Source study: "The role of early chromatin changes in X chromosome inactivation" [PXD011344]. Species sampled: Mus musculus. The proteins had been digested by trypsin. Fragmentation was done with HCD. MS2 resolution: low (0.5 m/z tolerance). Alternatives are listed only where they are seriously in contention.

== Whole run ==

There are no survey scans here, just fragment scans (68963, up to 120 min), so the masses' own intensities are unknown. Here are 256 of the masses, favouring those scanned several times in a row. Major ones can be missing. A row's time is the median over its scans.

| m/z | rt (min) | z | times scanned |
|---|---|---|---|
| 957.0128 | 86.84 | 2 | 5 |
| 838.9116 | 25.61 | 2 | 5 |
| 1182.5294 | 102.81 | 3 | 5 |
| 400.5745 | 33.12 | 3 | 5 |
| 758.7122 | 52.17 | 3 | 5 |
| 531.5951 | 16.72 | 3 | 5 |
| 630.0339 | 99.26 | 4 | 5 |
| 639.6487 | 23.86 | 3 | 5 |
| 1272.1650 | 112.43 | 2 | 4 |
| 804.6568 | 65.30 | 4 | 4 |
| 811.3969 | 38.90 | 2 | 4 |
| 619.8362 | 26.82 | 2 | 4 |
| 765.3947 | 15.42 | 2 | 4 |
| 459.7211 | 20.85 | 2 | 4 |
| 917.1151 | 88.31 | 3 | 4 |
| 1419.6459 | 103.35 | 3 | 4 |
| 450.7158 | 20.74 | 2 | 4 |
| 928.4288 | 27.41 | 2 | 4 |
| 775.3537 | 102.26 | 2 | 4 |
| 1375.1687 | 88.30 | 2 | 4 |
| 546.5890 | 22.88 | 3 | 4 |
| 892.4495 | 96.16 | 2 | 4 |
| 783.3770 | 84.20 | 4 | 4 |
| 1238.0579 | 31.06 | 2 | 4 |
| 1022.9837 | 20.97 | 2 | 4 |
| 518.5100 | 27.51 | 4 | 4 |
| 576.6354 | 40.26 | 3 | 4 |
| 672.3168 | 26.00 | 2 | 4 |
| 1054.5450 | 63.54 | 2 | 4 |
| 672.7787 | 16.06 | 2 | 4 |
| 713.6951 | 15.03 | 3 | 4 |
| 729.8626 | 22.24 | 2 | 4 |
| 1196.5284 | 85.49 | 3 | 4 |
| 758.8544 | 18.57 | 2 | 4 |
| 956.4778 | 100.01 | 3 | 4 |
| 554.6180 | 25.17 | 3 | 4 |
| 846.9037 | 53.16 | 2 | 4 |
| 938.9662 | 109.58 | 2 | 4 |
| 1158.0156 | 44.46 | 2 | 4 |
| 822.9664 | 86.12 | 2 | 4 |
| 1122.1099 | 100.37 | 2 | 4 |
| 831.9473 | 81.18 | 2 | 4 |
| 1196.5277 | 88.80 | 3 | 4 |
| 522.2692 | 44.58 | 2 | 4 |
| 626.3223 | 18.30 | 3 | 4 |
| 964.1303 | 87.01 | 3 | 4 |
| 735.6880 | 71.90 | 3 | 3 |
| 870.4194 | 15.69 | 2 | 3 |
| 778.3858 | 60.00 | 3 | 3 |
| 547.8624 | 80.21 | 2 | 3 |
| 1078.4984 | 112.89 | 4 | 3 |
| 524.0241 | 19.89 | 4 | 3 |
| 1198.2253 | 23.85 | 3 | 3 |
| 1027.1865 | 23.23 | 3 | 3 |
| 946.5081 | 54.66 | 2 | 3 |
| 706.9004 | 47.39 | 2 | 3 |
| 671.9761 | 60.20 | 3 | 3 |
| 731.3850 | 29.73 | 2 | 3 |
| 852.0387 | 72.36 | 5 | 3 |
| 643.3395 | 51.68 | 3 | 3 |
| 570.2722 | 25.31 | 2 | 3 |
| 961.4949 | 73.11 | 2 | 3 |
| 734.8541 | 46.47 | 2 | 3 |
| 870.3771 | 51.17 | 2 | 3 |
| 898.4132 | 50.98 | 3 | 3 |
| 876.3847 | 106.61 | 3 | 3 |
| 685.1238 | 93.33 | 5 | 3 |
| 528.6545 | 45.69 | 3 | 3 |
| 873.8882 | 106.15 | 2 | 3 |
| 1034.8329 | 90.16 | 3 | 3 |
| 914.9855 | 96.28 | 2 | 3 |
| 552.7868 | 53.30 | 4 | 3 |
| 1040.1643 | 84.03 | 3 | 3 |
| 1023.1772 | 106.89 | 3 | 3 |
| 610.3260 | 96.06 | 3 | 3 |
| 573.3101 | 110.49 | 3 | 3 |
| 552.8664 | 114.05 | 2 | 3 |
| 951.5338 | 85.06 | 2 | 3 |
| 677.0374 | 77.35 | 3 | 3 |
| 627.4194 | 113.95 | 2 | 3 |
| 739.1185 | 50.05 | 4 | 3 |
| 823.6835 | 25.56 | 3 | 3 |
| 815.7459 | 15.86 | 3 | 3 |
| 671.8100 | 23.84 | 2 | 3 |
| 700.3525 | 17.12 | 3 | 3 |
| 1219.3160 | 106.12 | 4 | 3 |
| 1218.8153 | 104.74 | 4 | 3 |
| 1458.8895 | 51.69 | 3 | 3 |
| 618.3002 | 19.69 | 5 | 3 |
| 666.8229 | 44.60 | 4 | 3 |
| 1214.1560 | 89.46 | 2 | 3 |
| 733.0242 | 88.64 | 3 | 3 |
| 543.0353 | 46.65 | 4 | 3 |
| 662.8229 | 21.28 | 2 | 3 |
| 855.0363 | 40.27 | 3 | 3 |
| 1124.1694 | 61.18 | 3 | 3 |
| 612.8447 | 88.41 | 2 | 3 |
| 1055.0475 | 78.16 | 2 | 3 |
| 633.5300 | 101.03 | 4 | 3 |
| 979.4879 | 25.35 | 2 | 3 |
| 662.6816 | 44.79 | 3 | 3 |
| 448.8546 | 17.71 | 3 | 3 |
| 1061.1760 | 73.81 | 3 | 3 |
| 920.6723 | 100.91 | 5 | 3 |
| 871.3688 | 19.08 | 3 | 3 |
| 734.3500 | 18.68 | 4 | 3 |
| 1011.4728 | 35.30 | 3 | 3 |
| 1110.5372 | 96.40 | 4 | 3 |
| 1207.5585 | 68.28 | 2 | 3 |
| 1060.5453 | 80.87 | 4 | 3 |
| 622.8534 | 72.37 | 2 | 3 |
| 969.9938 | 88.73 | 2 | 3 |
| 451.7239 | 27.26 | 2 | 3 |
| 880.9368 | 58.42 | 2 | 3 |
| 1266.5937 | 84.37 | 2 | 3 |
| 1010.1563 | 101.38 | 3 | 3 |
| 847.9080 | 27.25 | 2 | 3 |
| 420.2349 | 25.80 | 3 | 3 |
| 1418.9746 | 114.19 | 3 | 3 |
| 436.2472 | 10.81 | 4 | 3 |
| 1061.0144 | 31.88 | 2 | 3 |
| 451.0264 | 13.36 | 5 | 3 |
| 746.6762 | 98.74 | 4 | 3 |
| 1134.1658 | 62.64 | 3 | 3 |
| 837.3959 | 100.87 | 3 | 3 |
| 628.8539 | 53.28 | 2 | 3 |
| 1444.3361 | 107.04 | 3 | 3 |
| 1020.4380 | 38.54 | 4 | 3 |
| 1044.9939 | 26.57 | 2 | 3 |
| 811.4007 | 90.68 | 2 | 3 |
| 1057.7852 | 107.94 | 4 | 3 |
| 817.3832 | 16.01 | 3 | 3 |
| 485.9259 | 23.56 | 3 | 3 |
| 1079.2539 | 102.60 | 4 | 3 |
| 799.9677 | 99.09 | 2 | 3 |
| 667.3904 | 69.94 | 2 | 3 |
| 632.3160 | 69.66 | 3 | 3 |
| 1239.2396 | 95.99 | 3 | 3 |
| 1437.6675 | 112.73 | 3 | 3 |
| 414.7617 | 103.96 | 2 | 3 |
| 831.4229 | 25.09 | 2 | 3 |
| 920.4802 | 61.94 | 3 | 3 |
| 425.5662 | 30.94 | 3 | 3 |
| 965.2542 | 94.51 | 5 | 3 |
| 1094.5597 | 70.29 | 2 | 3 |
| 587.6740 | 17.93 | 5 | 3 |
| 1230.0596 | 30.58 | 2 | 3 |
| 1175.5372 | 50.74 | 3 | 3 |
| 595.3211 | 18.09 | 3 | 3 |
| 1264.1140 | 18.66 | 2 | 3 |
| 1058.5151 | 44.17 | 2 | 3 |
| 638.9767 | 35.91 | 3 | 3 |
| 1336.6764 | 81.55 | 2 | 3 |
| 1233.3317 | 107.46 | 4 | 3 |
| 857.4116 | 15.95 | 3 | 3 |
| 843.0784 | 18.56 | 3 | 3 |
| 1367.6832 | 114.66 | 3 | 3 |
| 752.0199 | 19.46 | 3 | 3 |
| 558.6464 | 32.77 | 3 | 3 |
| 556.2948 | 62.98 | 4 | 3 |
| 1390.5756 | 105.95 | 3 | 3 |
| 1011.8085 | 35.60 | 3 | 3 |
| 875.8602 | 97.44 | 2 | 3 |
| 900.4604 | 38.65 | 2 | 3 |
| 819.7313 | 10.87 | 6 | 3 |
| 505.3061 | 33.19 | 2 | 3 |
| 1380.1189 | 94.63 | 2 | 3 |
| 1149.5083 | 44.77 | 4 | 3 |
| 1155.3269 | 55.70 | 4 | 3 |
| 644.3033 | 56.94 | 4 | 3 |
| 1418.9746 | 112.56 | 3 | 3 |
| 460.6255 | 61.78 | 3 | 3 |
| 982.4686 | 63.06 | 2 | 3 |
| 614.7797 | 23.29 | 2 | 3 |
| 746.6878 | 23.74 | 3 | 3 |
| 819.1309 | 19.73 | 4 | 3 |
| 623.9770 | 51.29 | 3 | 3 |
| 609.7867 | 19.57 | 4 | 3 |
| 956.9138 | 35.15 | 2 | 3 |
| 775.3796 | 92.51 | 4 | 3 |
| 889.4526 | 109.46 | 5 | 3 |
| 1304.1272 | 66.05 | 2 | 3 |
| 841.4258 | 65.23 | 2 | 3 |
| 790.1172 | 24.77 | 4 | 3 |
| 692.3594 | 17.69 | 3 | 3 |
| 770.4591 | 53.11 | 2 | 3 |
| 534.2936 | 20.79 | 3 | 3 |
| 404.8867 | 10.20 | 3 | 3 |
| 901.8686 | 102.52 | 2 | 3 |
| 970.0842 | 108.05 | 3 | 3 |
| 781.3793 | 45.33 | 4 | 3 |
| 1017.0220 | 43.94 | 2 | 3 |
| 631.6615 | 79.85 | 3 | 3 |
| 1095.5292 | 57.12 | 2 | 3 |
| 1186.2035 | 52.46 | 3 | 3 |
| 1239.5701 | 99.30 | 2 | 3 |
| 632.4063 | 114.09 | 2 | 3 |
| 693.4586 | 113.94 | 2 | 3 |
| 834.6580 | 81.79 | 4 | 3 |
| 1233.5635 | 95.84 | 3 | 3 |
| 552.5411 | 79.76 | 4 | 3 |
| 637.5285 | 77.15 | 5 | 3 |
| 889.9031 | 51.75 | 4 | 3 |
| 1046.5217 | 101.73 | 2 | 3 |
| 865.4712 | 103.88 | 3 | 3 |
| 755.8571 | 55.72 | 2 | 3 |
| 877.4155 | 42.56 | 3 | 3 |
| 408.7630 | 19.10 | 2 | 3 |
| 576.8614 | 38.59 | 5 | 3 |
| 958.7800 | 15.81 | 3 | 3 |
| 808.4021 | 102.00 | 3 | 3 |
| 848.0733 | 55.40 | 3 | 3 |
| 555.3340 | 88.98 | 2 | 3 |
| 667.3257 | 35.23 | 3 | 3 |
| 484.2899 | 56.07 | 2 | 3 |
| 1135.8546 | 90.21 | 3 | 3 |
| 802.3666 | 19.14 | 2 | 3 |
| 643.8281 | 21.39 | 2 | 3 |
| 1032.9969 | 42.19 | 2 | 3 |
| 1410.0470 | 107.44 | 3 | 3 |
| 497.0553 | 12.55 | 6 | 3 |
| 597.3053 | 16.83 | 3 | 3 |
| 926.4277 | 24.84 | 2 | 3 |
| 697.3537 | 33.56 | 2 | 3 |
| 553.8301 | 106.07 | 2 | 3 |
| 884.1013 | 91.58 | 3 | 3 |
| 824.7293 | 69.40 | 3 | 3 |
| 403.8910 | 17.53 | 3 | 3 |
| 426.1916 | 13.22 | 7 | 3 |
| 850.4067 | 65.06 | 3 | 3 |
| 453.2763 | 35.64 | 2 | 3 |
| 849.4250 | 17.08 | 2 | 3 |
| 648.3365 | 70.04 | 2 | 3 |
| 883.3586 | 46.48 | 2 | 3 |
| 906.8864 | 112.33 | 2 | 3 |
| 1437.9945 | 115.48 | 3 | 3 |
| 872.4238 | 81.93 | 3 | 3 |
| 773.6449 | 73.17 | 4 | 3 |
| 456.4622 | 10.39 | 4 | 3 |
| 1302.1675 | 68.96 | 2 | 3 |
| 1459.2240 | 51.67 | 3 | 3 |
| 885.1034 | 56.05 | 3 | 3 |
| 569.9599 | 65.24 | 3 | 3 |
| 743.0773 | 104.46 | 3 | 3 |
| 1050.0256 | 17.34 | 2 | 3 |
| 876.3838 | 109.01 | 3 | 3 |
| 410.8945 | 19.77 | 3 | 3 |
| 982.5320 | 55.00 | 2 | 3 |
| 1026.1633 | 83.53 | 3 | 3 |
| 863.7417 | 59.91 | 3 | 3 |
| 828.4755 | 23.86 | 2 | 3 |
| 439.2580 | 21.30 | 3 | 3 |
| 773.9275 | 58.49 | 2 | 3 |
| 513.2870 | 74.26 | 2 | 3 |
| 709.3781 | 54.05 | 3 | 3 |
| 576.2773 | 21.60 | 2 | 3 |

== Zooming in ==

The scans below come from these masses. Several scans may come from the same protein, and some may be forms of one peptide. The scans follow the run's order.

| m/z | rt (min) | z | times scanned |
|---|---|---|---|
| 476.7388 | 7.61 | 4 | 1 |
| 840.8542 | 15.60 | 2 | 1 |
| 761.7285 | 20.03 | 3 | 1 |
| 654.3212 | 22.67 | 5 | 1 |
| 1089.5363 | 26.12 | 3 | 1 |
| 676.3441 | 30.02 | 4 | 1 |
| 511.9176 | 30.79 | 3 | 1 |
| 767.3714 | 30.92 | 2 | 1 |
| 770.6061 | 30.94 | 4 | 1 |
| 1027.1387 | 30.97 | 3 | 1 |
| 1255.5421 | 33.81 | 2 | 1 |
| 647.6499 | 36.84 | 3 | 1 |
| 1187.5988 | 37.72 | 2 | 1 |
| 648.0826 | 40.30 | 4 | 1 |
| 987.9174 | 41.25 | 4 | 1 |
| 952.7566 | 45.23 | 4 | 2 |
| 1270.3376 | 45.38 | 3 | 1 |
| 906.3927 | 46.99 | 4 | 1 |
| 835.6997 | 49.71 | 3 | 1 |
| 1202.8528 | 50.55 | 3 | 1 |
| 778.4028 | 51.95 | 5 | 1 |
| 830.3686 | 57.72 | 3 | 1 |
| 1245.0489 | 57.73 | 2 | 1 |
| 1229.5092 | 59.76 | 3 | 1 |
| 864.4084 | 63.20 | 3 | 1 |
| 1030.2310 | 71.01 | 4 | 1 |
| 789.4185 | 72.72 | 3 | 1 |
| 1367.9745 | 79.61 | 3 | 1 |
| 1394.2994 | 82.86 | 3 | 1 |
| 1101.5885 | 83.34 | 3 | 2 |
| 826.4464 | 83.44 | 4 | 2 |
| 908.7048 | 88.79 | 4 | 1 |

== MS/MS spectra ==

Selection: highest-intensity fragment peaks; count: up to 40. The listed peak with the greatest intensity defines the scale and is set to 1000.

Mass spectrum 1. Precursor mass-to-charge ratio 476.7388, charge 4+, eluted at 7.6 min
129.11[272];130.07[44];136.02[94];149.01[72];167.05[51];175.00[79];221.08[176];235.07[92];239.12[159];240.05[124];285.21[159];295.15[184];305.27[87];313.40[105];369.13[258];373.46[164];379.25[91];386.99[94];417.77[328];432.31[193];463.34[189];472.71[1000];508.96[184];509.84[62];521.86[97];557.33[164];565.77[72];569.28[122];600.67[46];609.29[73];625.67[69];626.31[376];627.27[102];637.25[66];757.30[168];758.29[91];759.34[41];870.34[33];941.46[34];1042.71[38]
Top hit: QKYPHHATAIMGHQER
Certainty: 0.99
Annotated peaks: 626.31 = y5, 417.77 = y11(3+), 129.11 = b2(2+), 432.31 = y3, 463.34 = y12(3+), 508.96 = b9-H2O(2+), 757.30 = y6, 557.33 = y10(2+), 239.12 = b2-H2O, 285.21 = y4(2+), 569.28 = y4, 627.27 = y5 M+1, 521.86 = y9(2+), 136.02 = imm. Y, 379.25 = y6(2+), 758.29 = y6 M+1, 175.00 = y1, 609.29 = y5-NH3, 625.67 = y11(2+), 637.25 = b5-NH3, 1042.71 = y9, 941.46 = y8, 870.34 = y7

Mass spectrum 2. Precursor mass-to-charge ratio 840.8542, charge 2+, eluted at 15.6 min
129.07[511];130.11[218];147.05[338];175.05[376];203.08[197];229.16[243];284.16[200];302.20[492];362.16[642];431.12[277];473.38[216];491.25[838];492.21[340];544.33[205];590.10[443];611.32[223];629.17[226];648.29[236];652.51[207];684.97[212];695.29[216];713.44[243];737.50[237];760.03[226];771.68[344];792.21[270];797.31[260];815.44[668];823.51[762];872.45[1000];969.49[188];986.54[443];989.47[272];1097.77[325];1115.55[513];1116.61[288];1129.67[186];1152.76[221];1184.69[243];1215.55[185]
Top hit: SDVEC[Dioxidation]ENGPQVESQK
Certainty: 0.90
Annotated peaks: 872.45 = y8, 491.25 = y4, 815.44 = y7, 362.16 = y3, 1115.55 = y10, 129.07 = y1-H2O, 302.20 = b3, 986.54 = y9, 175.05 = a2, 492.21 = y4 M+1, 147.05 = y1, 1116.61 = y10 M+1, 431.12 = b4, 792.21 = b7-NH3, 797.31 = y14(2+), 695.29 = b6, 284.16 = b3-H2O, 203.08 = b2, 969.49 = y9-NH3

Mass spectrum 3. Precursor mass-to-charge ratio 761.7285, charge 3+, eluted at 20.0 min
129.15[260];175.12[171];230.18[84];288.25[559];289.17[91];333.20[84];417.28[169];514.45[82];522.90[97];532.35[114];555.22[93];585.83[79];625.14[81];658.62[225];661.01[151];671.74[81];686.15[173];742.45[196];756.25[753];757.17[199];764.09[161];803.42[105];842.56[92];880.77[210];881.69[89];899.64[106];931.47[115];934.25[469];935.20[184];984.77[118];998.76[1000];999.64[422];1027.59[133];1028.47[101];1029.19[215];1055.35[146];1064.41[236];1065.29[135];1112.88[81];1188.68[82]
Top hit: RQEQLSPEGTLPASRTDEIR
Certainty: 0.99
Annotated peaks: 998.76 = b18(2+), 288.25 = y2, 934.25 = b17(2+), 129.15 = a1, 1064.41 = y19(2+), 658.62 = y12(2+), 742.45 = b6, 175.12 = y1, 417.28 = y3, 1055.35 = b19(2+) or y19-H2O(2+), 1027.59 = y9-NH3, 532.35 = y4, 1028.47 = y9-NH3 M+1, 522.90 = y9(2+)

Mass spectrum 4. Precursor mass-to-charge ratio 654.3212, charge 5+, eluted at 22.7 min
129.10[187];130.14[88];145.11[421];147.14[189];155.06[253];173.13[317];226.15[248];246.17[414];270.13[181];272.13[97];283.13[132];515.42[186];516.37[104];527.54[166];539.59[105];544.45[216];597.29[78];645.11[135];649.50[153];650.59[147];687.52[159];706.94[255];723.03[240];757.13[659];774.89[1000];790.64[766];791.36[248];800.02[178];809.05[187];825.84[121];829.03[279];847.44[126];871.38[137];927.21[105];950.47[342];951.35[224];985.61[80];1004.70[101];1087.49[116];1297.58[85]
Top hit: ATAAEVLKHQEETAHAPGQPLHCSTGSPGDVK isolated at M+1
Certainty: 0.65
Also possible: ATAAEVLKHQ[Deamidated]EETAHAPGQPLHCSTGSPGDVK [0.15]; ATAAEVLKHQEETAHAPGQ[Deamidated]PLHCSTGSPGDVK [0.05]
Annotated peaks (top candidate): 790.64 = y16(2+), 145.11 = a2, 246.17 = y2, 950.47 = y10, 173.13 = b2, 155.06 = b2-H2O, 226.15 = b3-H2O, 951.35 = y10 M+1, 544.45 = y11(2+), 147.14 = y1, 809.05 = b15(2+), 129.10 = y1-H2O, 515.42 = y5, 527.54 = y16(3+), 649.50 = y13(2+), 871.38 = y25(3+), 847.44 = y9, 825.84 = y17(2+), 1087.49 = y11, 272.13 = b6(2+), 1297.58 = y13, 985.61 = b19(2+)

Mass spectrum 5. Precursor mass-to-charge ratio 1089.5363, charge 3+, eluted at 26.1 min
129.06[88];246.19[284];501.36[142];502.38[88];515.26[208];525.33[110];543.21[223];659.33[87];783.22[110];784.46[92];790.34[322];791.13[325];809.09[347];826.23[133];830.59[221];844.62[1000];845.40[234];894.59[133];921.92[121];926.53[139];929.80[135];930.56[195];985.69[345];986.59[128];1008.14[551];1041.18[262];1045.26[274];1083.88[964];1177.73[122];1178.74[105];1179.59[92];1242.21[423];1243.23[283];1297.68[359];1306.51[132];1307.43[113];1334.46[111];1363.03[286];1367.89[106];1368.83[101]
Top hit: ATAAEVLKHQEETAHAPGQPLHCSTGSPGDVK
Certainty: 0.90
Annotated peaks: 844.62 = b16(2+), 1083.88 = parent-H2O(3+), 1008.14 = b30(3+), 1242.21 = y24(2+), 1297.68 = y13, 809.09 = b15(2+), 985.69 = b19(2+), 790.34 = y16(2+), 1363.03 = y26(2+), 246.19 = y2, 1045.26 = y21(2+), 1041.18 = b31(3+), 543.21 = b6, 515.26 = y5, 929.80 = y19(2+), 894.59 = y18(2+), 826.23 = y17(2+), 1306.51 = y25(2+), 525.33 = b10(2+) or b6-H2O, 1367.89 = b27-H2O(2+), 129.06 = y1-H2O, 659.33 = y7

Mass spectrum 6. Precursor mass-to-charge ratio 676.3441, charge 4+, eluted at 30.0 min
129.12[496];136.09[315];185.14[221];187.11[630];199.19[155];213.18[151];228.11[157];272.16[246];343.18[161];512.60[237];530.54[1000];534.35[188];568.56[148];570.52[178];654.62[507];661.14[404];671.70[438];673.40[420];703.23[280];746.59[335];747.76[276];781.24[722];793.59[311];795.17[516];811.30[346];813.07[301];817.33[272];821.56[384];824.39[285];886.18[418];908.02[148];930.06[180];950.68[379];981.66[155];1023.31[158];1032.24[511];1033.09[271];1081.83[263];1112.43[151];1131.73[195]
Top hit: TLQVVVYEEEEEDGTLKQHKEAK
Certainty: 0.90
Annotated peaks: 187.11 = a2, 1032.24 = y17(2+), 129.12 = y1-H2O, 886.18 = y15(2+), 821.56 = y14(2+), 950.68 = y16(2+), 811.30 = b14(2+), 136.09 = imm. Y, 1081.83 = y18(2+), 570.52 = y10(2+), 343.18 = b3, 981.66 = y8

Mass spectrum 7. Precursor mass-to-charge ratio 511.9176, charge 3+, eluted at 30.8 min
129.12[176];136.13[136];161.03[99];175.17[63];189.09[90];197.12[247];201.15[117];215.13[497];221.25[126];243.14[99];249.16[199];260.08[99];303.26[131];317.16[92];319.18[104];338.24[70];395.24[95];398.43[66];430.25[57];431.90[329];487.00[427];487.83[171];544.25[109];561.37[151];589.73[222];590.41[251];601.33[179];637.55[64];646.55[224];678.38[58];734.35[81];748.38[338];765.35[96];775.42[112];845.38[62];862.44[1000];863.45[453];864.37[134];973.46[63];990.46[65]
Top hit: EILGMQPSEMDRK
Certainty: 0.99
Annotated peaks: 862.44 = y7, 215.13 = a2, 863.45 = y7 M+1, 487.00 = y8-H2O(2+), 748.38 = y6-NH3, 431.90 = y7(2+), 646.55 = y11(2+), 589.73 = y10(2+), 129.12 = y1-H2O, 561.37 = y9(2+), 303.26 = y2, 544.25 = b5, 243.14 = b2, 765.35 = y6, 395.24 = b4-H2O, 338.24 = b3-H2O, 990.46 = y8, 637.55 = y11-H2O(2+), 973.46 = y8-NH3, 845.38 = y7-NH3, 678.38 = y5

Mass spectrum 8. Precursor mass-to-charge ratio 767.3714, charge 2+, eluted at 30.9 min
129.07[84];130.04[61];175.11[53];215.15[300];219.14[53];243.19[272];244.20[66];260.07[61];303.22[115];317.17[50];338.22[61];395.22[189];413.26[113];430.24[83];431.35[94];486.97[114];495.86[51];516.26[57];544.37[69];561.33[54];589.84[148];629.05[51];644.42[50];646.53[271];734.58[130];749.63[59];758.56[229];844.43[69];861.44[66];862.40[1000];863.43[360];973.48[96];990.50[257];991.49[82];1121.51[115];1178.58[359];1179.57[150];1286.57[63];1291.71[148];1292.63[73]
The same neutral mass as scan 7, at another charge and at about the same time. Shared peaks include that scan's b2, b5, y2, y7, y8, y9(2+), y10(2+) and y11(2+).
Top hit: EILGMQPSEMDRK
Certainty: 0.99
Annotated peaks: 862.40 = y7, 863.43 = y7 M+1, 1178.58 = y10, 215.15 = a2, 243.19 = b2, 646.53 = y11(2+), 990.50 = y8, 758.56 = parent-H2O(2+), 395.22 = b4-H2O, 1179.57 = y10 M+1, 1291.71 = y11, 589.84 = y10(2+), 303.22 = y2, 1121.51 = y9, 486.97 = y8-H2O(2+), 413.26 = b4, 973.48 = y8-NH3, 129.07 = y1-H2O, 991.49 = y8 M+1, 1292.63 = y11 M+1, 544.37 = b5, 844.43 = y7-H2O, 338.22 = b3-H2O, 516.26 = a5, 561.33 = y9(2+), 495.86 = y8(2+), 644.42 = a6

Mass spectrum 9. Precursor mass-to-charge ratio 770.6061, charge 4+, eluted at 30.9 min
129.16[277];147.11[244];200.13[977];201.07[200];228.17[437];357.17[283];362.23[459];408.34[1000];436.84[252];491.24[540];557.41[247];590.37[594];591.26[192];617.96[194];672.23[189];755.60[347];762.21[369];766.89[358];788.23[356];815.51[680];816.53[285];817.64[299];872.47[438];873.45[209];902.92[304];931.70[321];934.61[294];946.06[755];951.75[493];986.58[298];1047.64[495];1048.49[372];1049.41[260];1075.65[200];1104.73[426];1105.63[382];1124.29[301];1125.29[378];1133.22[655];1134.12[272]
Relative to scan 2, this peptide measures about 1398.70 Da heavier. Shared peaks include scan 2's y1, y3, y4, y7, y8 and y9.
Top hit: NLEFYHEDVRKSDVECENGPQVESQK
Certainty: 0.99
Annotated peaks: 408.34 = y7(2+), 200.13 = a2, 815.51 = y7, 1133.22 = b19(2+), 590.37 = y5, 491.24 = y4, 1047.64 = b17(2+), 951.75 = y24(3+), 362.23 = y3, 872.47 = y8, 228.17 = b2, 1104.73 = b18(2+), 788.23 = b20(3+), 931.70 = b15(2+), 817.64 = b13(2+), 986.58 = y9, 816.53 = y7 M+1, 357.17 = b3, 129.16 = y1-H2O, 436.84 = y8(2+), 147.11 = y1, 873.45 = y8 M+1, 591.26 = y5 M+1

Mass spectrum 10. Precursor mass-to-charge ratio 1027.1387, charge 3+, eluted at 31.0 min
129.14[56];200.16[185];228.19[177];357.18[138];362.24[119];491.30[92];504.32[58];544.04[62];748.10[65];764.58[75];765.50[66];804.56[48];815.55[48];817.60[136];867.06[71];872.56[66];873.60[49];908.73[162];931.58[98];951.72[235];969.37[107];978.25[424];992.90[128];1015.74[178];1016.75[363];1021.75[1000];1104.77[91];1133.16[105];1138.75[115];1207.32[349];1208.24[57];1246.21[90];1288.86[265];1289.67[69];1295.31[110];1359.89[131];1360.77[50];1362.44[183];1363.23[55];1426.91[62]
The same neutral mass as scan 9, at another charge and at about the same time. Shared peaks include scan 9's b15(2+), b18(2+), b19(2+), y3, y4, y7, y8 and y24(3+).
Top hit: NLEFYHEDVRKSDVECENGPQVESQK
Certainty: 0.99
Annotated peaks: 1016.75 = y18(2+), 1207.32 = y21(2+), 1288.86 = y22(2+), 951.72 = y24(3+), 200.16 = a2, 1362.44 = y23(2+), 228.19 = b2, 908.73 = y23(3+), 357.18 = b3, 817.60 = b13(2+), 1359.89 = b23(2+), 362.24 = y3, 1138.75 = y20(2+), 1295.31 = b22(2+), 969.37 = y9-NH3, 1133.16 = b19(2+), 931.58 = b15(2+), 491.30 = y4, 1104.77 = b18(2+), 867.06 = b14(2+), 872.56 = y8, 1426.91 = y24(2+), 504.32 = b4, 129.14 = y1-H2O, 804.56 = b6, 815.55 = y7

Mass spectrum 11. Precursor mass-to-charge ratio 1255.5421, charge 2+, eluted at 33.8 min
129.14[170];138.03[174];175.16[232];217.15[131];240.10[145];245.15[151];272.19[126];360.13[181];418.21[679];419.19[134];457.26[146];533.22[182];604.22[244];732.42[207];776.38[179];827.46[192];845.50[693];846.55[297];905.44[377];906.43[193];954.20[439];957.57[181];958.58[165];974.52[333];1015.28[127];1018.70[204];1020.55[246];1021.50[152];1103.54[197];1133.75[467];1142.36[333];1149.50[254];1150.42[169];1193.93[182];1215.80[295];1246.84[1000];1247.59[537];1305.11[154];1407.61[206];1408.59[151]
Top hit: MLTEEKIEEEEEDENEDSGVR
Certainty: 0.99
Annotated peaks: 1246.84 = parent-H2O(2+), 845.50 = b7, 418.21 = y4, 1133.75 = y19(2+), 954.20 = y16(2+), 905.44 = y8, 974.52 = b8, 846.55 = b7 M+1, 1149.50 = y10, 1020.55 = y9, 604.22 = b5, 175.16 = y1, 732.42 = b6, 1407.61 = y12, 1018.70 = y17(2+), 1103.54 = b9, 906.43 = y8 M+1, 827.46 = b7-H2O, 533.22 = y5, 957.57 = b8-NH3, 776.38 = y7, 1150.42 = y10 M+1, 1021.50 = y9 M+1, 245.15 = b2, 1408.59 = y12 M+1, 457.26 = b4-H2O, 419.19 = y4 M+1, 217.15 = a2

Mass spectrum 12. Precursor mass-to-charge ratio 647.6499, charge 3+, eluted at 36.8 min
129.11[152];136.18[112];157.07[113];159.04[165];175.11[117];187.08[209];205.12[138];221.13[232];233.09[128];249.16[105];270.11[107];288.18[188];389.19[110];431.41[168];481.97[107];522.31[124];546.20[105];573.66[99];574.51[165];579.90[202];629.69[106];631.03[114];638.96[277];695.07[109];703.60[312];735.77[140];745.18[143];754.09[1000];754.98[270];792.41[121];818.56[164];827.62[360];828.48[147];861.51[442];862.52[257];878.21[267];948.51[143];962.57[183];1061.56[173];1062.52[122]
Top hit: ADTFTEENATPNKSLFR
Certainty: 0.99
Annotated peaks: 754.09 = y13(2+) or b14(2+), 861.51 = y7, 827.62 = y14(2+), 703.60 = y12(2+), 638.96 = y11(2+), 878.21 = y15(2+), 862.52 = y7 M+1, 187.08 = b2, 288.18 = b3, 962.57 = y8, 431.41 = y7(2+), 574.51 = y10(2+), 159.04 = a2, 818.56 = y14-H2O(2+), 522.31 = y4, 175.11 = y1, 157.07 = y1-H2O, 270.11 = b3-H2O, 481.97 = y8(2+)

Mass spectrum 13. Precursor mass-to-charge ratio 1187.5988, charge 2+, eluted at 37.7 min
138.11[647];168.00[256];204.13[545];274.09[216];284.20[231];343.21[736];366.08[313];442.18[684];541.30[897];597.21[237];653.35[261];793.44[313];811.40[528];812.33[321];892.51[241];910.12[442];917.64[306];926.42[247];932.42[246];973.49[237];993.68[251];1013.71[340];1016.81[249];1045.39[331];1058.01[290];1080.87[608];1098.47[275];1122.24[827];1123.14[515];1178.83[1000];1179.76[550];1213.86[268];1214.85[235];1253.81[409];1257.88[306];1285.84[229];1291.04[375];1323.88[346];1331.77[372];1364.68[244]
Against scan 6, the neutral mass is about 328.16 Da lighter. Shared peaks include scan 6's b3. Moved by the same mass, divided by the ion's charge: scan 6's y8 to 653.35 (y5 here), y18(2+) to 917.64 (y15(2+) here).
Top hit: TLQVVVYEEEEEDGTLKQHK
Certainty: 0.90
Annotated peaks: 1178.83 = parent-H2O(2+), 541.30 = b5, 343.21 = b3, 442.18 = b4, 1080.87 = y18(2+), 811.40 = y7, 812.33 = y7 M+1, 917.64 = y15(2+), 653.35 = y5, 1016.81 = y17(2+), 926.42 = y8, 932.42 = b8, 284.20 = y2

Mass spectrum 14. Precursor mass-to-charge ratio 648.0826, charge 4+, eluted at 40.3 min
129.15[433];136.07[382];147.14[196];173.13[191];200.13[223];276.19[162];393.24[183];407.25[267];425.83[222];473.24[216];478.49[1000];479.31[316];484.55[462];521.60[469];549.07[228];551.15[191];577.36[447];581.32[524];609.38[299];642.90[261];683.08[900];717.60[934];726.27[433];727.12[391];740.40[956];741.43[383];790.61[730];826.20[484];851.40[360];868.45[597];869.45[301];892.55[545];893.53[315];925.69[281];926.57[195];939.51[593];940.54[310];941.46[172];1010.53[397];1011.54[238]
Top hit: RHVTDGLLKGTDASQAAQYVAMEK
Certainty: 0.99
Annotated peaks: 740.40 = y6, 717.60 = b14-H2O(2+), 683.08 = b13(2+), 790.61 = b15(2+), 868.45 = y7, 939.51 = y8, 892.55 = b8, 826.20 = b16(2+), 577.36 = y5, 726.27 = b14(2+), 129.15 = a1 or y1-H2O, 1010.53 = y9, 741.43 = y6 M+1, 136.07 = imm. Y, 893.53 = b8 M+1, 940.54 = y8 M+1, 869.45 = y7 M+1, 609.38 = b5, 925.69 = b18(2+), 407.25 = y3, 1011.54 = y9 M+1, 147.14 = y1, 551.15 = b16(3+), 393.24 = b3, 276.19 = y2

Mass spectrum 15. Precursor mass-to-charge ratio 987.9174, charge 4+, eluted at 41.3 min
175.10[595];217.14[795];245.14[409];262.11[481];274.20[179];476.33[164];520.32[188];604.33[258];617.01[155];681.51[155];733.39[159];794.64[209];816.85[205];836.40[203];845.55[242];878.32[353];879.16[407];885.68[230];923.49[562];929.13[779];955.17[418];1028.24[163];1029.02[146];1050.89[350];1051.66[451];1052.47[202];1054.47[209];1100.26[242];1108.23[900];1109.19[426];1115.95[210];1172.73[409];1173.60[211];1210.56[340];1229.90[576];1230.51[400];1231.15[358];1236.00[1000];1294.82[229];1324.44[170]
Relative to scan 11, the neutral mass is about 1438.57 Da heavier. Recurring here: scan 11's b2, b7 and y1.
Top hit: MLTEEKIEEEEEDENEDSGVRTSSQMSCEQVDSR
Certainty: 0.99
Annotated peaks: 1108.23 = y20(2+), 217.14 = a2, 929.13 = y17(2+), 175.10 = y1, 1229.90 = y22(2+) or b32(3+), 923.49 = y8, 262.11 = y2, 1172.73 = y21(2+), 245.14 = b2, 1050.89 = y19(2+), 604.33 = y5 or b5, 845.55 = b7, 885.68 = y16(2+), 1294.82 = y23(2+), 1115.95 = y29(3+) or b29(3+), 1054.47 = y9, 836.40 = y7, 476.33 = y4, 733.39 = y6, 617.01 = b10(2+), 681.51 = b11(2+)

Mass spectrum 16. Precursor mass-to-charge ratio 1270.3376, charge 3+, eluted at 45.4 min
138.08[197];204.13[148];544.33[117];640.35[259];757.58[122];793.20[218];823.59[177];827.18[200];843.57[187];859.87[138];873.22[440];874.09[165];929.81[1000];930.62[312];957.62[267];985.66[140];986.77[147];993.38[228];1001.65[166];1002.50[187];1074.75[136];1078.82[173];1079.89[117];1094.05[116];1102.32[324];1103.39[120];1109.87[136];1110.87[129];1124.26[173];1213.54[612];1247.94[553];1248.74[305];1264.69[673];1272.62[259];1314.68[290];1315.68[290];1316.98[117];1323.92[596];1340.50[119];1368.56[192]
Top hit: GDGLVAPRPGSVAHPPHVIPNSPPSTPVPHSLPPSPSR isolated at M+1
Certainty: 0.25
Also possible: GDGLVAPRPGSVAHPPHVIPN[Deamidated]SPPSTPVPHSLPPSPSR [0.20]
Deamidation and a 13C precursor both add about 1 Da.
Annotated peaks (top candidate): 929.81 = b19(2+), 1247.94 = y24(2+), 873.22 = b18(2+), 1314.68 = b14, 1315.68 = b14 M+1, 640.35 = y6, 827.18 = y16(2+), 823.59 = b17(2+), 1078.82 = b22(2+), 1074.75 = y10

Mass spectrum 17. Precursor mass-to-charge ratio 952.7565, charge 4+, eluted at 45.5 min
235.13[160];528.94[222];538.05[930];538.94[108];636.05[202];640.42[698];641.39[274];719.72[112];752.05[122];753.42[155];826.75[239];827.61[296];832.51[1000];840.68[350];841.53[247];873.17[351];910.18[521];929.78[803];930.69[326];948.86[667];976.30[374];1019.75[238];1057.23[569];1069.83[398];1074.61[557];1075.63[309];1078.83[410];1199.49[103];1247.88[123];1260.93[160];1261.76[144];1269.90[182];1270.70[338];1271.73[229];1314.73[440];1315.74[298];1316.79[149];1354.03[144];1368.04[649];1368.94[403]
Top hit: GDGLVAPRPGSVAHPPHVIPNSPPSTPVPHSLPPSPSR
Certainty: 0.90
Annotated peaks: 832.51 = y24(3+), 538.05 = y10(2+), 929.78 = b19(2+), 640.42 = y6, 1368.04 = b28(2+), 1057.23 = b32(3+), 1074.61 = y10, 1314.73 = b14, 1078.83 = b22(2+), 1069.83 = b22-H2O(2+), 976.30 = y19(2+), 873.17 = b18(2+), 840.68 = y8, 1270.70 = y12, 1075.63 = y10 M+1, 1315.74 = b14 M+1, 641.39 = y6 M+1, 1271.73 = y12 M+1, 636.05 = y12(2+), 1269.90 = b26(2+), 1260.93 = b26-H2O(2+), 753.42 = y7, 1247.88 = y24(2+), 752.05 = b23(3+), 719.72 = b22(3+), 1199.49 = y23(2+)

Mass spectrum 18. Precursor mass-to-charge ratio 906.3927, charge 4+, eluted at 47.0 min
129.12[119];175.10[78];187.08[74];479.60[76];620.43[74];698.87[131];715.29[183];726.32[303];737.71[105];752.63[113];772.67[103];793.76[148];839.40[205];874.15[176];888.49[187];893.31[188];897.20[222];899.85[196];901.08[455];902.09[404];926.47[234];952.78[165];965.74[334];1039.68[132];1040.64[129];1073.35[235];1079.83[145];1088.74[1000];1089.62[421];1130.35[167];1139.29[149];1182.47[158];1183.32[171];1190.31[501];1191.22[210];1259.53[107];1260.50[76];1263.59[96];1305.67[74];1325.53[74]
Top hit: HANM[Oxidation]NMNEDGESTPSSPSEEHTATDNIAFMITK
Certainty: 0.55
Also possible: HANMNM[Oxidation]NEDGESTPSSPSEEHTATDNIAFMITK [0.30]
The doubt is over which residue is modified.
Annotated peaks (top candidate): 1088.74 = y20(2+), 726.32 = y20(3+), 1073.35 = b9, 715.29 = b6, 1130.35 = b10, 952.78 = y17(2+), 1182.47 = y22(2+), 1139.29 = y21(2+), 129.12 = y1-H2O, 1259.53 = b11, 772.67 = b14(2+), 1260.50 = b11 M+1, 479.60 = b8(2+), 1325.53 = y12

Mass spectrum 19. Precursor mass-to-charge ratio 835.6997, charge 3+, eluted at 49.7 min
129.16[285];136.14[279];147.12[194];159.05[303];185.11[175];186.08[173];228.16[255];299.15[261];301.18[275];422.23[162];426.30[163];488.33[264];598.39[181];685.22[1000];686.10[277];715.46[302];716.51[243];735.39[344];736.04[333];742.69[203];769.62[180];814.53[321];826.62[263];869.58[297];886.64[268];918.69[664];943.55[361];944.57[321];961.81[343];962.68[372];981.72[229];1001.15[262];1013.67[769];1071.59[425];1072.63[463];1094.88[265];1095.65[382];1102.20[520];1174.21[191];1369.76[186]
Top hit: SASAYCSPSLQAEMHM[Oxidation]EQSLYR
Certainty: 0.55
Also possible: SASAYCSPSLQAEM[Oxidation]HMEQSLYR [0.35]
The doubt is over which residue is modified.
Annotated peaks (top candidate): 1013.67 = y17(2+), 918.69 = y15(2+), 961.81 = y16(2+), 159.05 = b2, 136.14 = imm. Y, 1094.88 = y18(2+), 826.62 = y13(2+), 299.15 = b4-H2O, 228.16 = b3-H2O, 1174.21 = y20(2+), 769.62 = y12(2+)

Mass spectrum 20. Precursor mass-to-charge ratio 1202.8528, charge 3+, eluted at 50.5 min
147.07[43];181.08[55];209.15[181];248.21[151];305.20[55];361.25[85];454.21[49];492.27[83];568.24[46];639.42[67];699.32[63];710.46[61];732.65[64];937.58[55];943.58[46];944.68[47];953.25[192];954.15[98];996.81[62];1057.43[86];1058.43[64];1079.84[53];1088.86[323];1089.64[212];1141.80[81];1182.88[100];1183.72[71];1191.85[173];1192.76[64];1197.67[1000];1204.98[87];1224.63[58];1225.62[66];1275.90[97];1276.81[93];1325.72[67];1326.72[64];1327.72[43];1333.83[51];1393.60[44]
Top hit: HANMNMNEDGESTPSSPSEEHTATDNIAFMITK
Certainty: 0.99
Annotated peaks: 1088.86 = y20(2+), 953.25 = y17(2+), 209.15 = b2, 1191.85 = b22(2+), 248.21 = y2, 1182.88 = y22(2+), 1275.90 = y24(2+), 1057.43 = b9, 361.25 = y3, 492.27 = y4, 1141.80 = b21(2+), 1325.72 = y12, 639.42 = y5, 1225.62 = b11-H2O, 1058.43 = b9 M+1, 1326.72 = y12 M+1, 699.32 = b6, 996.81 = y18(2+), 710.46 = y6, 1224.63 = y11, 305.20 = b3-H2O, 937.58 = y8, 454.21 = b4, 568.24 = b5, 147.07 = y1

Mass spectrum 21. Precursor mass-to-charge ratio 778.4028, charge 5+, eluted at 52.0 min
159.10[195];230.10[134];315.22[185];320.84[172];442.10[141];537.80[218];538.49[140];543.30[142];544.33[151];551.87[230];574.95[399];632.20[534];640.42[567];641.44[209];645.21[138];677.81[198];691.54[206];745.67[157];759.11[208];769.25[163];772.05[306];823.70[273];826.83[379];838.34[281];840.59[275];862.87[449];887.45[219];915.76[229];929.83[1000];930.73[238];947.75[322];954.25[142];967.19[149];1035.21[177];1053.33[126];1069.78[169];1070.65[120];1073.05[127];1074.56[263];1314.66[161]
Compared with scan 17, the neutral mass is about 79.98 Da heavier. Shared peaks include that scan's b14, b19(2+), y6, y8, y10 and y10(2+).
Top hit: GDGLVAPRPGSVAHPPHVIPNS[Phospho]PPSTPVPHSLPPSPSR
Certainty: 0.70
Also possible: GDGLVAPRPGSVAHPPHVIPNSPPST[Phospho]PVPHSLPPSPSR [0.10]
The doubt is over which residue is modified.
Annotated peaks (top candidate): 929.83 = b19(2+), 640.42 = y6, 826.83 = y23(3+) or y16(2+), 840.59 = y8, 823.70 = b17(2+), 1074.56 = y10, 537.80 = y10(2+), 641.44 = y6 M+1, 759.11 = parent-H3PO4(5+), 315.22 = a4, 1035.21 = b21(2+), 320.84 = y6(2+), 1069.78 = b22-H3PO4(2+), 1314.66 = b14, 967.19 = y19-H3PO4(2+), 543.30 = y5, 442.10 = b5, 230.10 = b3

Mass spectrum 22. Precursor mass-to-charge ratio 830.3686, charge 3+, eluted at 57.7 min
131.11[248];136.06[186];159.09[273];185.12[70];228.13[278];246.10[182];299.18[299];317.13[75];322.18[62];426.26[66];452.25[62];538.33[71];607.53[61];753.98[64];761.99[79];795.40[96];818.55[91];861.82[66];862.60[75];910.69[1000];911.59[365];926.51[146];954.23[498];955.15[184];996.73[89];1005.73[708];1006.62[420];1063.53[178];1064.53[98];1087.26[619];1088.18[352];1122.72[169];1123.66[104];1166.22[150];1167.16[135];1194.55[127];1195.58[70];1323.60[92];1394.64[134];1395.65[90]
Top hit: SASAYCSPSLQAEMHMEQSLYR
Certainty: 0.99
Annotated peaks: 910.69 = y15(2+), 1005.73 = y17(2+), 1087.26 = y18(2+), 954.23 = y16(2+), 299.18 = b4-H2O, 228.13 = b3-H2O, 159.09 = b2, 131.11 = a2, 136.06 = imm. Y, 246.10 = b3, 1063.53 = y8, 1122.72 = y19(2+), 1166.22 = y20(2+), 926.51 = y7, 1394.64 = y11, 1194.55 = y9, 1064.53 = y8 M+1, 795.40 = y6, 1323.60 = y10, 818.55 = y13(2+), 1395.65 = y11 M+1, 761.99 = y12(2+), 317.13 = b4, 538.33 = y4, 1195.58 = y9 M+1, 861.82 = y14(2+), 452.25 = a5, 607.53 = y15(3+)

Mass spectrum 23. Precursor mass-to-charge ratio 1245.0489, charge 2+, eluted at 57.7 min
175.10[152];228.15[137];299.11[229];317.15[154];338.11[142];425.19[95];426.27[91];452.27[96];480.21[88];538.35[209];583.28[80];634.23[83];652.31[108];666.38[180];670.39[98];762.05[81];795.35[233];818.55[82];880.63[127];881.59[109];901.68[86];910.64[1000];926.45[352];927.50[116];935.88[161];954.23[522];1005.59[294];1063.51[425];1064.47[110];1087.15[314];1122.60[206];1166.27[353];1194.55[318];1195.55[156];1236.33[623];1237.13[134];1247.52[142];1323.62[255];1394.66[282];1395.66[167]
The same neutral mass as scan 22, in a different charge state and at about the same time. Recurring here: that scan's y12(2+), y13(2+), y15(2+), y16(2+), y17(2+), y18(2+), y19(2+) and y20(2+).
Top hit: SASAYCSPSLQAEMHMEQSLYR
Certainty: 0.99
Annotated peaks: 910.64 = y15(2+), 1236.33 = parent-H2O(2+), 954.23 = y16(2+), 1063.51 = y8, 1166.27 = y20(2+), 926.45 = y7, 1194.55 = y9, 1087.15 = y18(2+), 1005.59 = y17(2+), 1394.66 = y11, 1323.62 = y10, 795.35 = y6, 299.11 = b4-H2O, 538.35 = y4, 1122.60 = y19(2+), 666.38 = y5, 1395.66 = y11 M+1, 1195.55 = y9 M+1, 317.15 = b4, 175.10 = y1, 338.11 = y2, 228.15 = b3-H2O, 927.50 = y7 M+1, 1064.47 = y8 M+1, 652.31 = b7-H2O, 670.39 = b7, 452.27 = a5, 480.21 = b5, 901.68 = y15-H2O(2+), 818.55 = y13(2+), 762.05 = y12(2+), 583.28 = b6

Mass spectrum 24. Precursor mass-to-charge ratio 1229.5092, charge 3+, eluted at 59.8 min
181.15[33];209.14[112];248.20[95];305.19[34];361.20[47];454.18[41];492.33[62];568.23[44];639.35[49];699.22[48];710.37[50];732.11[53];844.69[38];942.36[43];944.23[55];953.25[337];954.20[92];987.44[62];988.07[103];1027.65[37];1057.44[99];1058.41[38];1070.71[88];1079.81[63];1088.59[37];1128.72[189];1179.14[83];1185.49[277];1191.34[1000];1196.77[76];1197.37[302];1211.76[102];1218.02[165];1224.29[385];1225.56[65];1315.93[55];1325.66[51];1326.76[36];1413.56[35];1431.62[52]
Compared with scan 20, the neutral mass is about 79.97 Da heavier. Shared peaks include scan 20's b9, y2, y3, y4, y5, y6, y12 and y17(2+). Moved by the same mass, divided by the ion's charge: that scan's y20(2+) to 1128.72, y24(2+) to 1315.93.
Top hit: HANMNMNEDGESTPSS[Phospho]PSEEHTATDNIAFMITK
Certainty: 0.80
Also possible: HANMNMNEDGESTPS[Phospho]SPSEEHTATDNIAFMITK [0.10]
The doubt is over which residue is modified.
Annotated peaks (top candidate): 953.25 = y17(2+), 1128.72 = y20(2+), 209.14 = b2, 1057.44 = b9, 248.20 = y2, 1179.14 = y21(2+), 1225.56 = b11-H2O, 492.33 = y4, 1315.93 = y24(2+), 732.11 = y13(2+), 1431.62 = b13, 1325.66 = y12, 710.37 = y6, 639.35 = y5, 699.22 = b6, 361.20 = y3, 568.23 = b5, 942.36 = b8, 454.18 = b4, 1058.41 = b9 M+1, 1027.65 = y18-H2O(2+), 1413.56 = b13-H2O, 305.19 = b3-H2O

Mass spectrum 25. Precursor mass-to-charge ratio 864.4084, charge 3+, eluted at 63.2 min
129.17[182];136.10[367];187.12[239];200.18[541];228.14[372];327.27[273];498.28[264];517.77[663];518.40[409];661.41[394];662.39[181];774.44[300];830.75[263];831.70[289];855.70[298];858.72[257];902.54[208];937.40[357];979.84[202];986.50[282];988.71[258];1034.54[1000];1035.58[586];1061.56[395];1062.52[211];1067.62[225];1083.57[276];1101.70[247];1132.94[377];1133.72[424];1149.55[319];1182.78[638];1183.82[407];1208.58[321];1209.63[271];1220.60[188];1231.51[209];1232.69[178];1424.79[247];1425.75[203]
Top hit: NLVMFRNEGFYADPYLYHEGR
Certainty: 0.99
Annotated peaks: 1034.54 = y8, 517.77 = y8(2+), 1182.78 = y19(2+), 1035.58 = y8 M+1, 200.18 = a2, 1061.56 = b9, 661.41 = y5, 1132.94 = y18(2+), 228.14 = b2, 136.10 = imm. Y, 937.40 = y7, 1208.58 = b10, 1149.55 = y9, 774.44 = y6, 986.50 = b8-H2O, 327.27 = b3, 1209.63 = b10 M+1, 498.28 = y4, 1424.79 = b12-H2O, 1067.62 = y17(2+), 1062.52 = b9 M+1, 1425.75 = b12-H2O M+1, 1220.60 = y10, 662.39 = y5 M+1

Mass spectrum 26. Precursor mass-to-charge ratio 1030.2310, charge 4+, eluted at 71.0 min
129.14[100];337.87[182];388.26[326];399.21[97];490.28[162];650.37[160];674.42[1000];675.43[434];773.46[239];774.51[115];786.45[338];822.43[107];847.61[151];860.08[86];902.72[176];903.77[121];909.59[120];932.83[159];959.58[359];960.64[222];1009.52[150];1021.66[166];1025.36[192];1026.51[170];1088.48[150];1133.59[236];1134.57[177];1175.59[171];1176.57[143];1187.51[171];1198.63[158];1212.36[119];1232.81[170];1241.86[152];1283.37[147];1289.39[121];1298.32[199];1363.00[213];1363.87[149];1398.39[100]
Top hit: LSHSPQPPNLGDPVEHLSETSGDSLEAM[Oxidation]SEGEVPSPFAR isolated at M+1
Certainty: 0.55
Also possible: LSHSPQPPN[Deamidated]LGDPVEHLSETSGDSLEAM[Oxidation]SEGEVPSPFAR [0.20]
Annotated peaks (top candidate): 674.42 = y6, 675.43 = y6 M+1, 959.58 = y9, 773.46 = y7, 960.64 = y9 M+1, 1363.00 = b26(2+), 1298.32 = b25(2+), 337.87 = y6(2+), 1175.59 = y11, 1232.81 = b24-H2O(2+), 490.28 = y4, 650.37 = b6, 932.83 = b27(3+), 1241.86 = b24(2+), 1088.48 = y10, 1176.57 = y11 M+1, 1289.39 = b25-H2O(2+), 774.51 = y7 M+1, 1398.39 = b27(2+)

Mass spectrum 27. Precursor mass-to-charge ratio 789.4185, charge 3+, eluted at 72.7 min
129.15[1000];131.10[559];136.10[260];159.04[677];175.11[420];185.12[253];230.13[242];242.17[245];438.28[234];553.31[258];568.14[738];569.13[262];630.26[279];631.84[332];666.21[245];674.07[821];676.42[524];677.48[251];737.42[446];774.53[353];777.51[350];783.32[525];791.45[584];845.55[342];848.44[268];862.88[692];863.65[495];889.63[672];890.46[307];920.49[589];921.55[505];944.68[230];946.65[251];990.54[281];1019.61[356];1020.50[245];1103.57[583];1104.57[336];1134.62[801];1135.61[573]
Top hit: DSSSTGRVVTLKDVEDGAFLLR isolated at M+1
Certainty: 0.90
Annotated peaks: 674.07 = b13(2+), 1134.62 = y10, 920.49 = y8, 791.45 = y7, 1103.57 = b11, 1135.61 = y10 M+1, 783.32 = parent-H2O(3+), 676.42 = y6, 175.11 = y1, 1019.61 = y9, 845.55 = b16(2+), 1104.57 = b11 M+1, 631.84 = y11(2+), 990.54 = b10, 630.26 = y17(3+), 553.31 = y15-H2O(3+) or y15-NH3(3+), 185.12 = b2-H2O, 677.48 = y6 M+1, 1020.50 = y9 M+1, 944.68 = y17(2+)

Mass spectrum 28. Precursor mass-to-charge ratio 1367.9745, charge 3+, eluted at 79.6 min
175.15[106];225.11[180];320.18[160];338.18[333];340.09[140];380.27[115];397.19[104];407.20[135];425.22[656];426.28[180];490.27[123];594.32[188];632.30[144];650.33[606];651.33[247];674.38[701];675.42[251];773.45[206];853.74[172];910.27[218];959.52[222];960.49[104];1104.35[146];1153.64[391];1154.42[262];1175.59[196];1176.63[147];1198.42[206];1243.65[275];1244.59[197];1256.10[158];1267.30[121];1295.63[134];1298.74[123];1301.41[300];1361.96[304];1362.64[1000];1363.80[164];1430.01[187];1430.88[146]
Top hit: LSHSPQPPNLGDPVEHLSETSGDSLEAMSEGEVPSPFAR isolated at M+1
Certainty: 0.50
Also possible: LSHSPQPPN[Deamidated]LGDPVEHLSETSGDSLEAMSEGEVPSPFAR [0.10]
Deamidation and a 13C precursor both add about 1 Da.
Annotated peaks (top candidate): 1362.64 = b26(2+), 674.38 = y6, 425.22 = b4, 650.33 = b6, 338.18 = b3, 1361.96 = parent-H2O(3+), 1301.41 = y37(3+), 1243.65 = b12, 675.42 = y6 M+1, 651.33 = b6 M+1, 959.52 = y9, 910.27 = b17(2+), 773.45 = y7, 1198.42 = b23(2+) or y23(2+), 1244.59 = b12 M+1, 1175.59 = y11, 1430.01 = y27(2+), 426.28 = b4 M+1, 853.74 = b16(2+) or y16(2+), 320.18 = b3-H2O, 1176.63 = y11 M+1, 632.30 = b6-H2O, 407.20 = b4-H2O, 490.27 = y4, 1267.30 = y24(2+), 175.15 = y1, 960.49 = y9 M+1, 397.19 = a4

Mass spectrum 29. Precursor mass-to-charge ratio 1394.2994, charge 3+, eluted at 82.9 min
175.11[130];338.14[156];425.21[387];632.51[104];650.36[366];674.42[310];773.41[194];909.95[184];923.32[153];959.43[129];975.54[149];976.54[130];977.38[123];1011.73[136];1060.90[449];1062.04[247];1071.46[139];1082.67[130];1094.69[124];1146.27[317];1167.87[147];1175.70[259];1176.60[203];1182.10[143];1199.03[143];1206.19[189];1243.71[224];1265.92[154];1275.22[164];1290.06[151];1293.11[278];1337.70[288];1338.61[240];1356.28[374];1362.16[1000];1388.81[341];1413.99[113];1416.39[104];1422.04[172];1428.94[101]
Top hit: LSHSPQPPNLGDPVEHLSETSGDS[Phospho]LEAMSEGEVPSPFAR
Certainty: 0.25
Also possible: LSHSPQPPNLGDPVEHLSETS[Phospho]GDSLEAMSEGEVPSPFAR [0.20]; LSHSPQPPNLGDPVEHLS[Phospho]ETSGDSLEAMSEGEVPSPFAR [0.15]; LSHSPQPPNLGDPVEHLSETSGDSLEAMS[Phospho]EGEVPSPFAR [0.15]
The doubt is over which residue is modified.
Annotated peaks (top candidate): 425.21 = b4, 650.36 = b6, 674.42 = y6, 1175.70 = y11, 1243.71 = b12, 1176.60 = y11 M+1, 773.41 = y7, 909.95 = b17(2+), 338.14 = b3, 1182.10 = y22(2+), 1071.46 = b10 or y10-NH3, 175.11 = y1, 959.43 = y9 or b27(3+)

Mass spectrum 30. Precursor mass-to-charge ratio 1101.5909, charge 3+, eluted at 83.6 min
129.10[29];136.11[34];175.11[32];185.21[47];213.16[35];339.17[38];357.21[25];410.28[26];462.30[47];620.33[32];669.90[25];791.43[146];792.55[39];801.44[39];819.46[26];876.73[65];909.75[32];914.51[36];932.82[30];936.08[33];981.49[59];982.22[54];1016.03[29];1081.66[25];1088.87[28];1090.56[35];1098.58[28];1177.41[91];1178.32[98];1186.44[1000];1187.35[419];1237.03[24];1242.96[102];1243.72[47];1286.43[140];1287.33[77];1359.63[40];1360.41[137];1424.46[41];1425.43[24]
Top hit: VLGSVEFSLPPSQPLPAGTSPIHTSLLDMRR
Certainty: 0.99
Annotated peaks: 1186.44 = y22(2+), 791.43 = y22(3+) or a8, 1286.43 = y24(2+), 1242.96 = y23(2+), 1177.41 = y22-H2O(2+), 876.73 = y16(2+), 981.49 = y18(2+), 185.21 = a2, 462.30 = y3, 1424.46 = y26(2+), 1359.63 = y25(2+), 801.44 = b8-H2O, 339.17 = b4-H2O, 914.51 = b9-H2O, 213.16 = b2, 175.11 = y1, 1098.58 = a11, 819.46 = b8, 357.21 = b4, 669.90 = y11(2+)

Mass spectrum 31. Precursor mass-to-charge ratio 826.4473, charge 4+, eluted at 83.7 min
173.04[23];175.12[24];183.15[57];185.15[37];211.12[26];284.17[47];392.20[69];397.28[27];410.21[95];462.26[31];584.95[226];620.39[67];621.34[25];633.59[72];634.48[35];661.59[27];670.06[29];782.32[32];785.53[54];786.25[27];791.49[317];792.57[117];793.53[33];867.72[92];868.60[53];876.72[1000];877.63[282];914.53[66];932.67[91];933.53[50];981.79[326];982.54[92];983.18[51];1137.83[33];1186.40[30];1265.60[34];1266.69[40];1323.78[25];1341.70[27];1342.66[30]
Same neutral mass as scan 30, at another charge and at about the same time. Shared peaks include scan 30's y1, y3, y11(2+), y16(2+), y18(2+) and y22(2+).
Top hit: VLGSVEFSLPPSQPLPAGTSPIHTSLLDMRR
Certainty: 0.90
Annotated peaks: 876.72 = y16(2+), 981.79 = y18(2+), 791.49 = y22(3+), 584.95 = y16(3+), 410.21 = b8(2+), 867.72 = y16-H2O(2+), 932.67 = b9, 914.53 = b9-H2O, 933.53 = b9 M+1, 185.15 = a2, 1137.83 = y21(2+), 462.26 = y3, 1186.40 = y22(2+), 670.06 = y11(2+), 1341.70 = b13, 1323.78 = b13-H2O, 175.12 = y1

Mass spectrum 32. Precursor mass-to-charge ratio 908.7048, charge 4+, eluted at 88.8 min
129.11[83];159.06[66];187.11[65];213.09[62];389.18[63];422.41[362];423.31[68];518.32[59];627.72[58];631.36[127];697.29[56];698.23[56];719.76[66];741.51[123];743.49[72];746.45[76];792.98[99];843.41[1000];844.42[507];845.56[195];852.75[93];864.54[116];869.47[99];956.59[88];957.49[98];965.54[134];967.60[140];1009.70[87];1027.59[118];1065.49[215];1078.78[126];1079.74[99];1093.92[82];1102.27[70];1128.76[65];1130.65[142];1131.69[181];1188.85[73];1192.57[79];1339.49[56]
Top hit: VSFSSSGLNSLEGEINKGPNVSGLQCAIPDLENQK
Certainty: 0.90
Annotated peaks: 843.41 = y7, 844.42 = y7 M+1, 422.41 = y7(2+), 1130.65 = y10, 631.36 = y5, 1027.59 = y9, 956.59 = y8, 1009.70 = b20(2+), 129.11 = y1-H2O or y2-H2O(2+), 746.45 = y6, 159.06 = a2, 187.11 = b2, 389.18 = y3, 518.32 = y4

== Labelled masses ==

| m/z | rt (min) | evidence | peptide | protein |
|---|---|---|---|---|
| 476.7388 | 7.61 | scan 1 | QKYPHHATAIMGHQER | Skt |
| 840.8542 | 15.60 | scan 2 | SDVEC[Dioxidation]ENGPQVESQK | Skt |
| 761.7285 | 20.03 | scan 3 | RQEQLSPEGTLPASRTDEIR | Skt |
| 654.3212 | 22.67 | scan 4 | ATAAEVLKHQEETAHAPGQPLHCSTGSPGDVK isolated at M+1 (modification uncertain) | Skt |
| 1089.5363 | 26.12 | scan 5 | ATAAEVLKHQEETAHAPGQPLHCSTGSPGDVK | Skt |
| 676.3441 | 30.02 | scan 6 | TLQVVVYEEEEEDGTLKQHKEAK | Skt |
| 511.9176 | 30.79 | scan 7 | EILGMQPSEMDRK | Skt |
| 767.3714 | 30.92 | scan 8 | EILGMQPSEMDRK | Skt |
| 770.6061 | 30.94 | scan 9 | NLEFYHEDVRKSDVECENGPQVESQK | Skt |
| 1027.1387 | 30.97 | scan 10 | NLEFYHEDVRKSDVECENGPQVESQK | Skt |
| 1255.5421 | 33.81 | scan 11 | MLTEEKIEEEEEDENEDSGVR | Skt |
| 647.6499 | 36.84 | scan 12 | ADTFTEENATPNKSLFR | Skt |
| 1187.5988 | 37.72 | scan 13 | TLQVVVYEEEEEDGTLKQHK | Skt |
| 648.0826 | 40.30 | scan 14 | RHVTDGLLKGTDASQAAQYVAMEK | Skt |
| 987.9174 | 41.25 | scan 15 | MLTEEKIEEEEEDENEDSGVRTSSQMSCEQVDSR | Skt |
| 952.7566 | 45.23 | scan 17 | GDGLVAPRPGSVAHPPHVIPNSPPSTPVPHSLPPSPSR | Skt |
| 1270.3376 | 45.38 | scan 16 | GDGLVAPRPGSVAHPPHVIPNSPPSTPVPHSLPPSPSR isolated at M+1 (only a guess) | Skt, if the peptide is right |
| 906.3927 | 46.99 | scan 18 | HANM[Oxidation]NMNEDGESTPSSPSEEHTATDNIAFMITK (site uncertain) | Skt |
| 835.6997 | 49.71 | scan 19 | SASAYCSPSLQAEMHM[Oxidation]EQSLYR (site uncertain) | Skt |
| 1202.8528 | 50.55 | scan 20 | HANMNMNEDGESTPSSPSEEHTATDNIAFMITK | Skt |
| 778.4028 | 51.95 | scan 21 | GDGLVAPRPGSVAHPPHVIPNS[Phospho]PPSTPVPHSLPPSPSR (uncertain) | Skt, if the peptide is right |
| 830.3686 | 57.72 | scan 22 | SASAYCSPSLQAEMHMEQSLYR | Skt |
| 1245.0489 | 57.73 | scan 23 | SASAYCSPSLQAEMHMEQSLYR | Skt |
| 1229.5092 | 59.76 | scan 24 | HANMNMNEDGESTPSS[Phospho]PSEEHTATDNIAFMITK (site uncertain) | Skt |
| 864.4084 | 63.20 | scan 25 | NLVMFRNEGFYADPYLYHEGR | Skt |
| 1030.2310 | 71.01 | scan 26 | LSHSPQPPNLGDPVEHLSETSGDSLEAM[Oxidation]SEGEVPSPFAR isolated at M+1 (uncertain) | Skt, if the peptide is right |
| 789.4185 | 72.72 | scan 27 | DSSSTGRVVTLKDVEDGAFLLR isolated at M+1 | Skt |
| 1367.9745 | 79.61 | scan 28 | LSHSPQPPNLGDPVEHLSETSGDSLEAMSEGEVPSPFAR isolated at M+1 (uncertain) | Skt, if the peptide is right |
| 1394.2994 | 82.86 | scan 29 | LSHSPQPPNLGDPVEHLSETSGDS[Phospho]LEAMSEGEVPSPFAR (only a guess) | Skt, if the peptide is right |
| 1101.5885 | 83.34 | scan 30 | VLGSVEFSLPPSQPLPAGTSPIHTSLLDMRR | Skt |
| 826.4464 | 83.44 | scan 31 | VLGSVEFSLPPSQPLPAGTSPIHTSLLDMRR | Skt |
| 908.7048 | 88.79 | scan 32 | VSFSSSGLNSLEGEINKGPNVSGLQCAIPDLENQK | Skt |

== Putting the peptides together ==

- Scans 1, 2, 3, 4, 5, 6, 7, 8, 9, 10, 11, 12, 13, 14, 15, 17, 18, 19, 20, 22, 23, 24, 25, 27, 30, 31 and 32: 19 peptides of Sickle tail protein (Skt, A2AQ25). These scans cover residues 77-89, 99-114, 292-329, 383-403, 431-452, 621-651, 738-759, 819-874, 1181-1206, 1239-1255, 1268-1302, 1362-1394, 1479-1512, 1601-1623 and 1642-1661 of its 1946 residues. Scans 16, 21, 26, 28 and 29 may belong here too.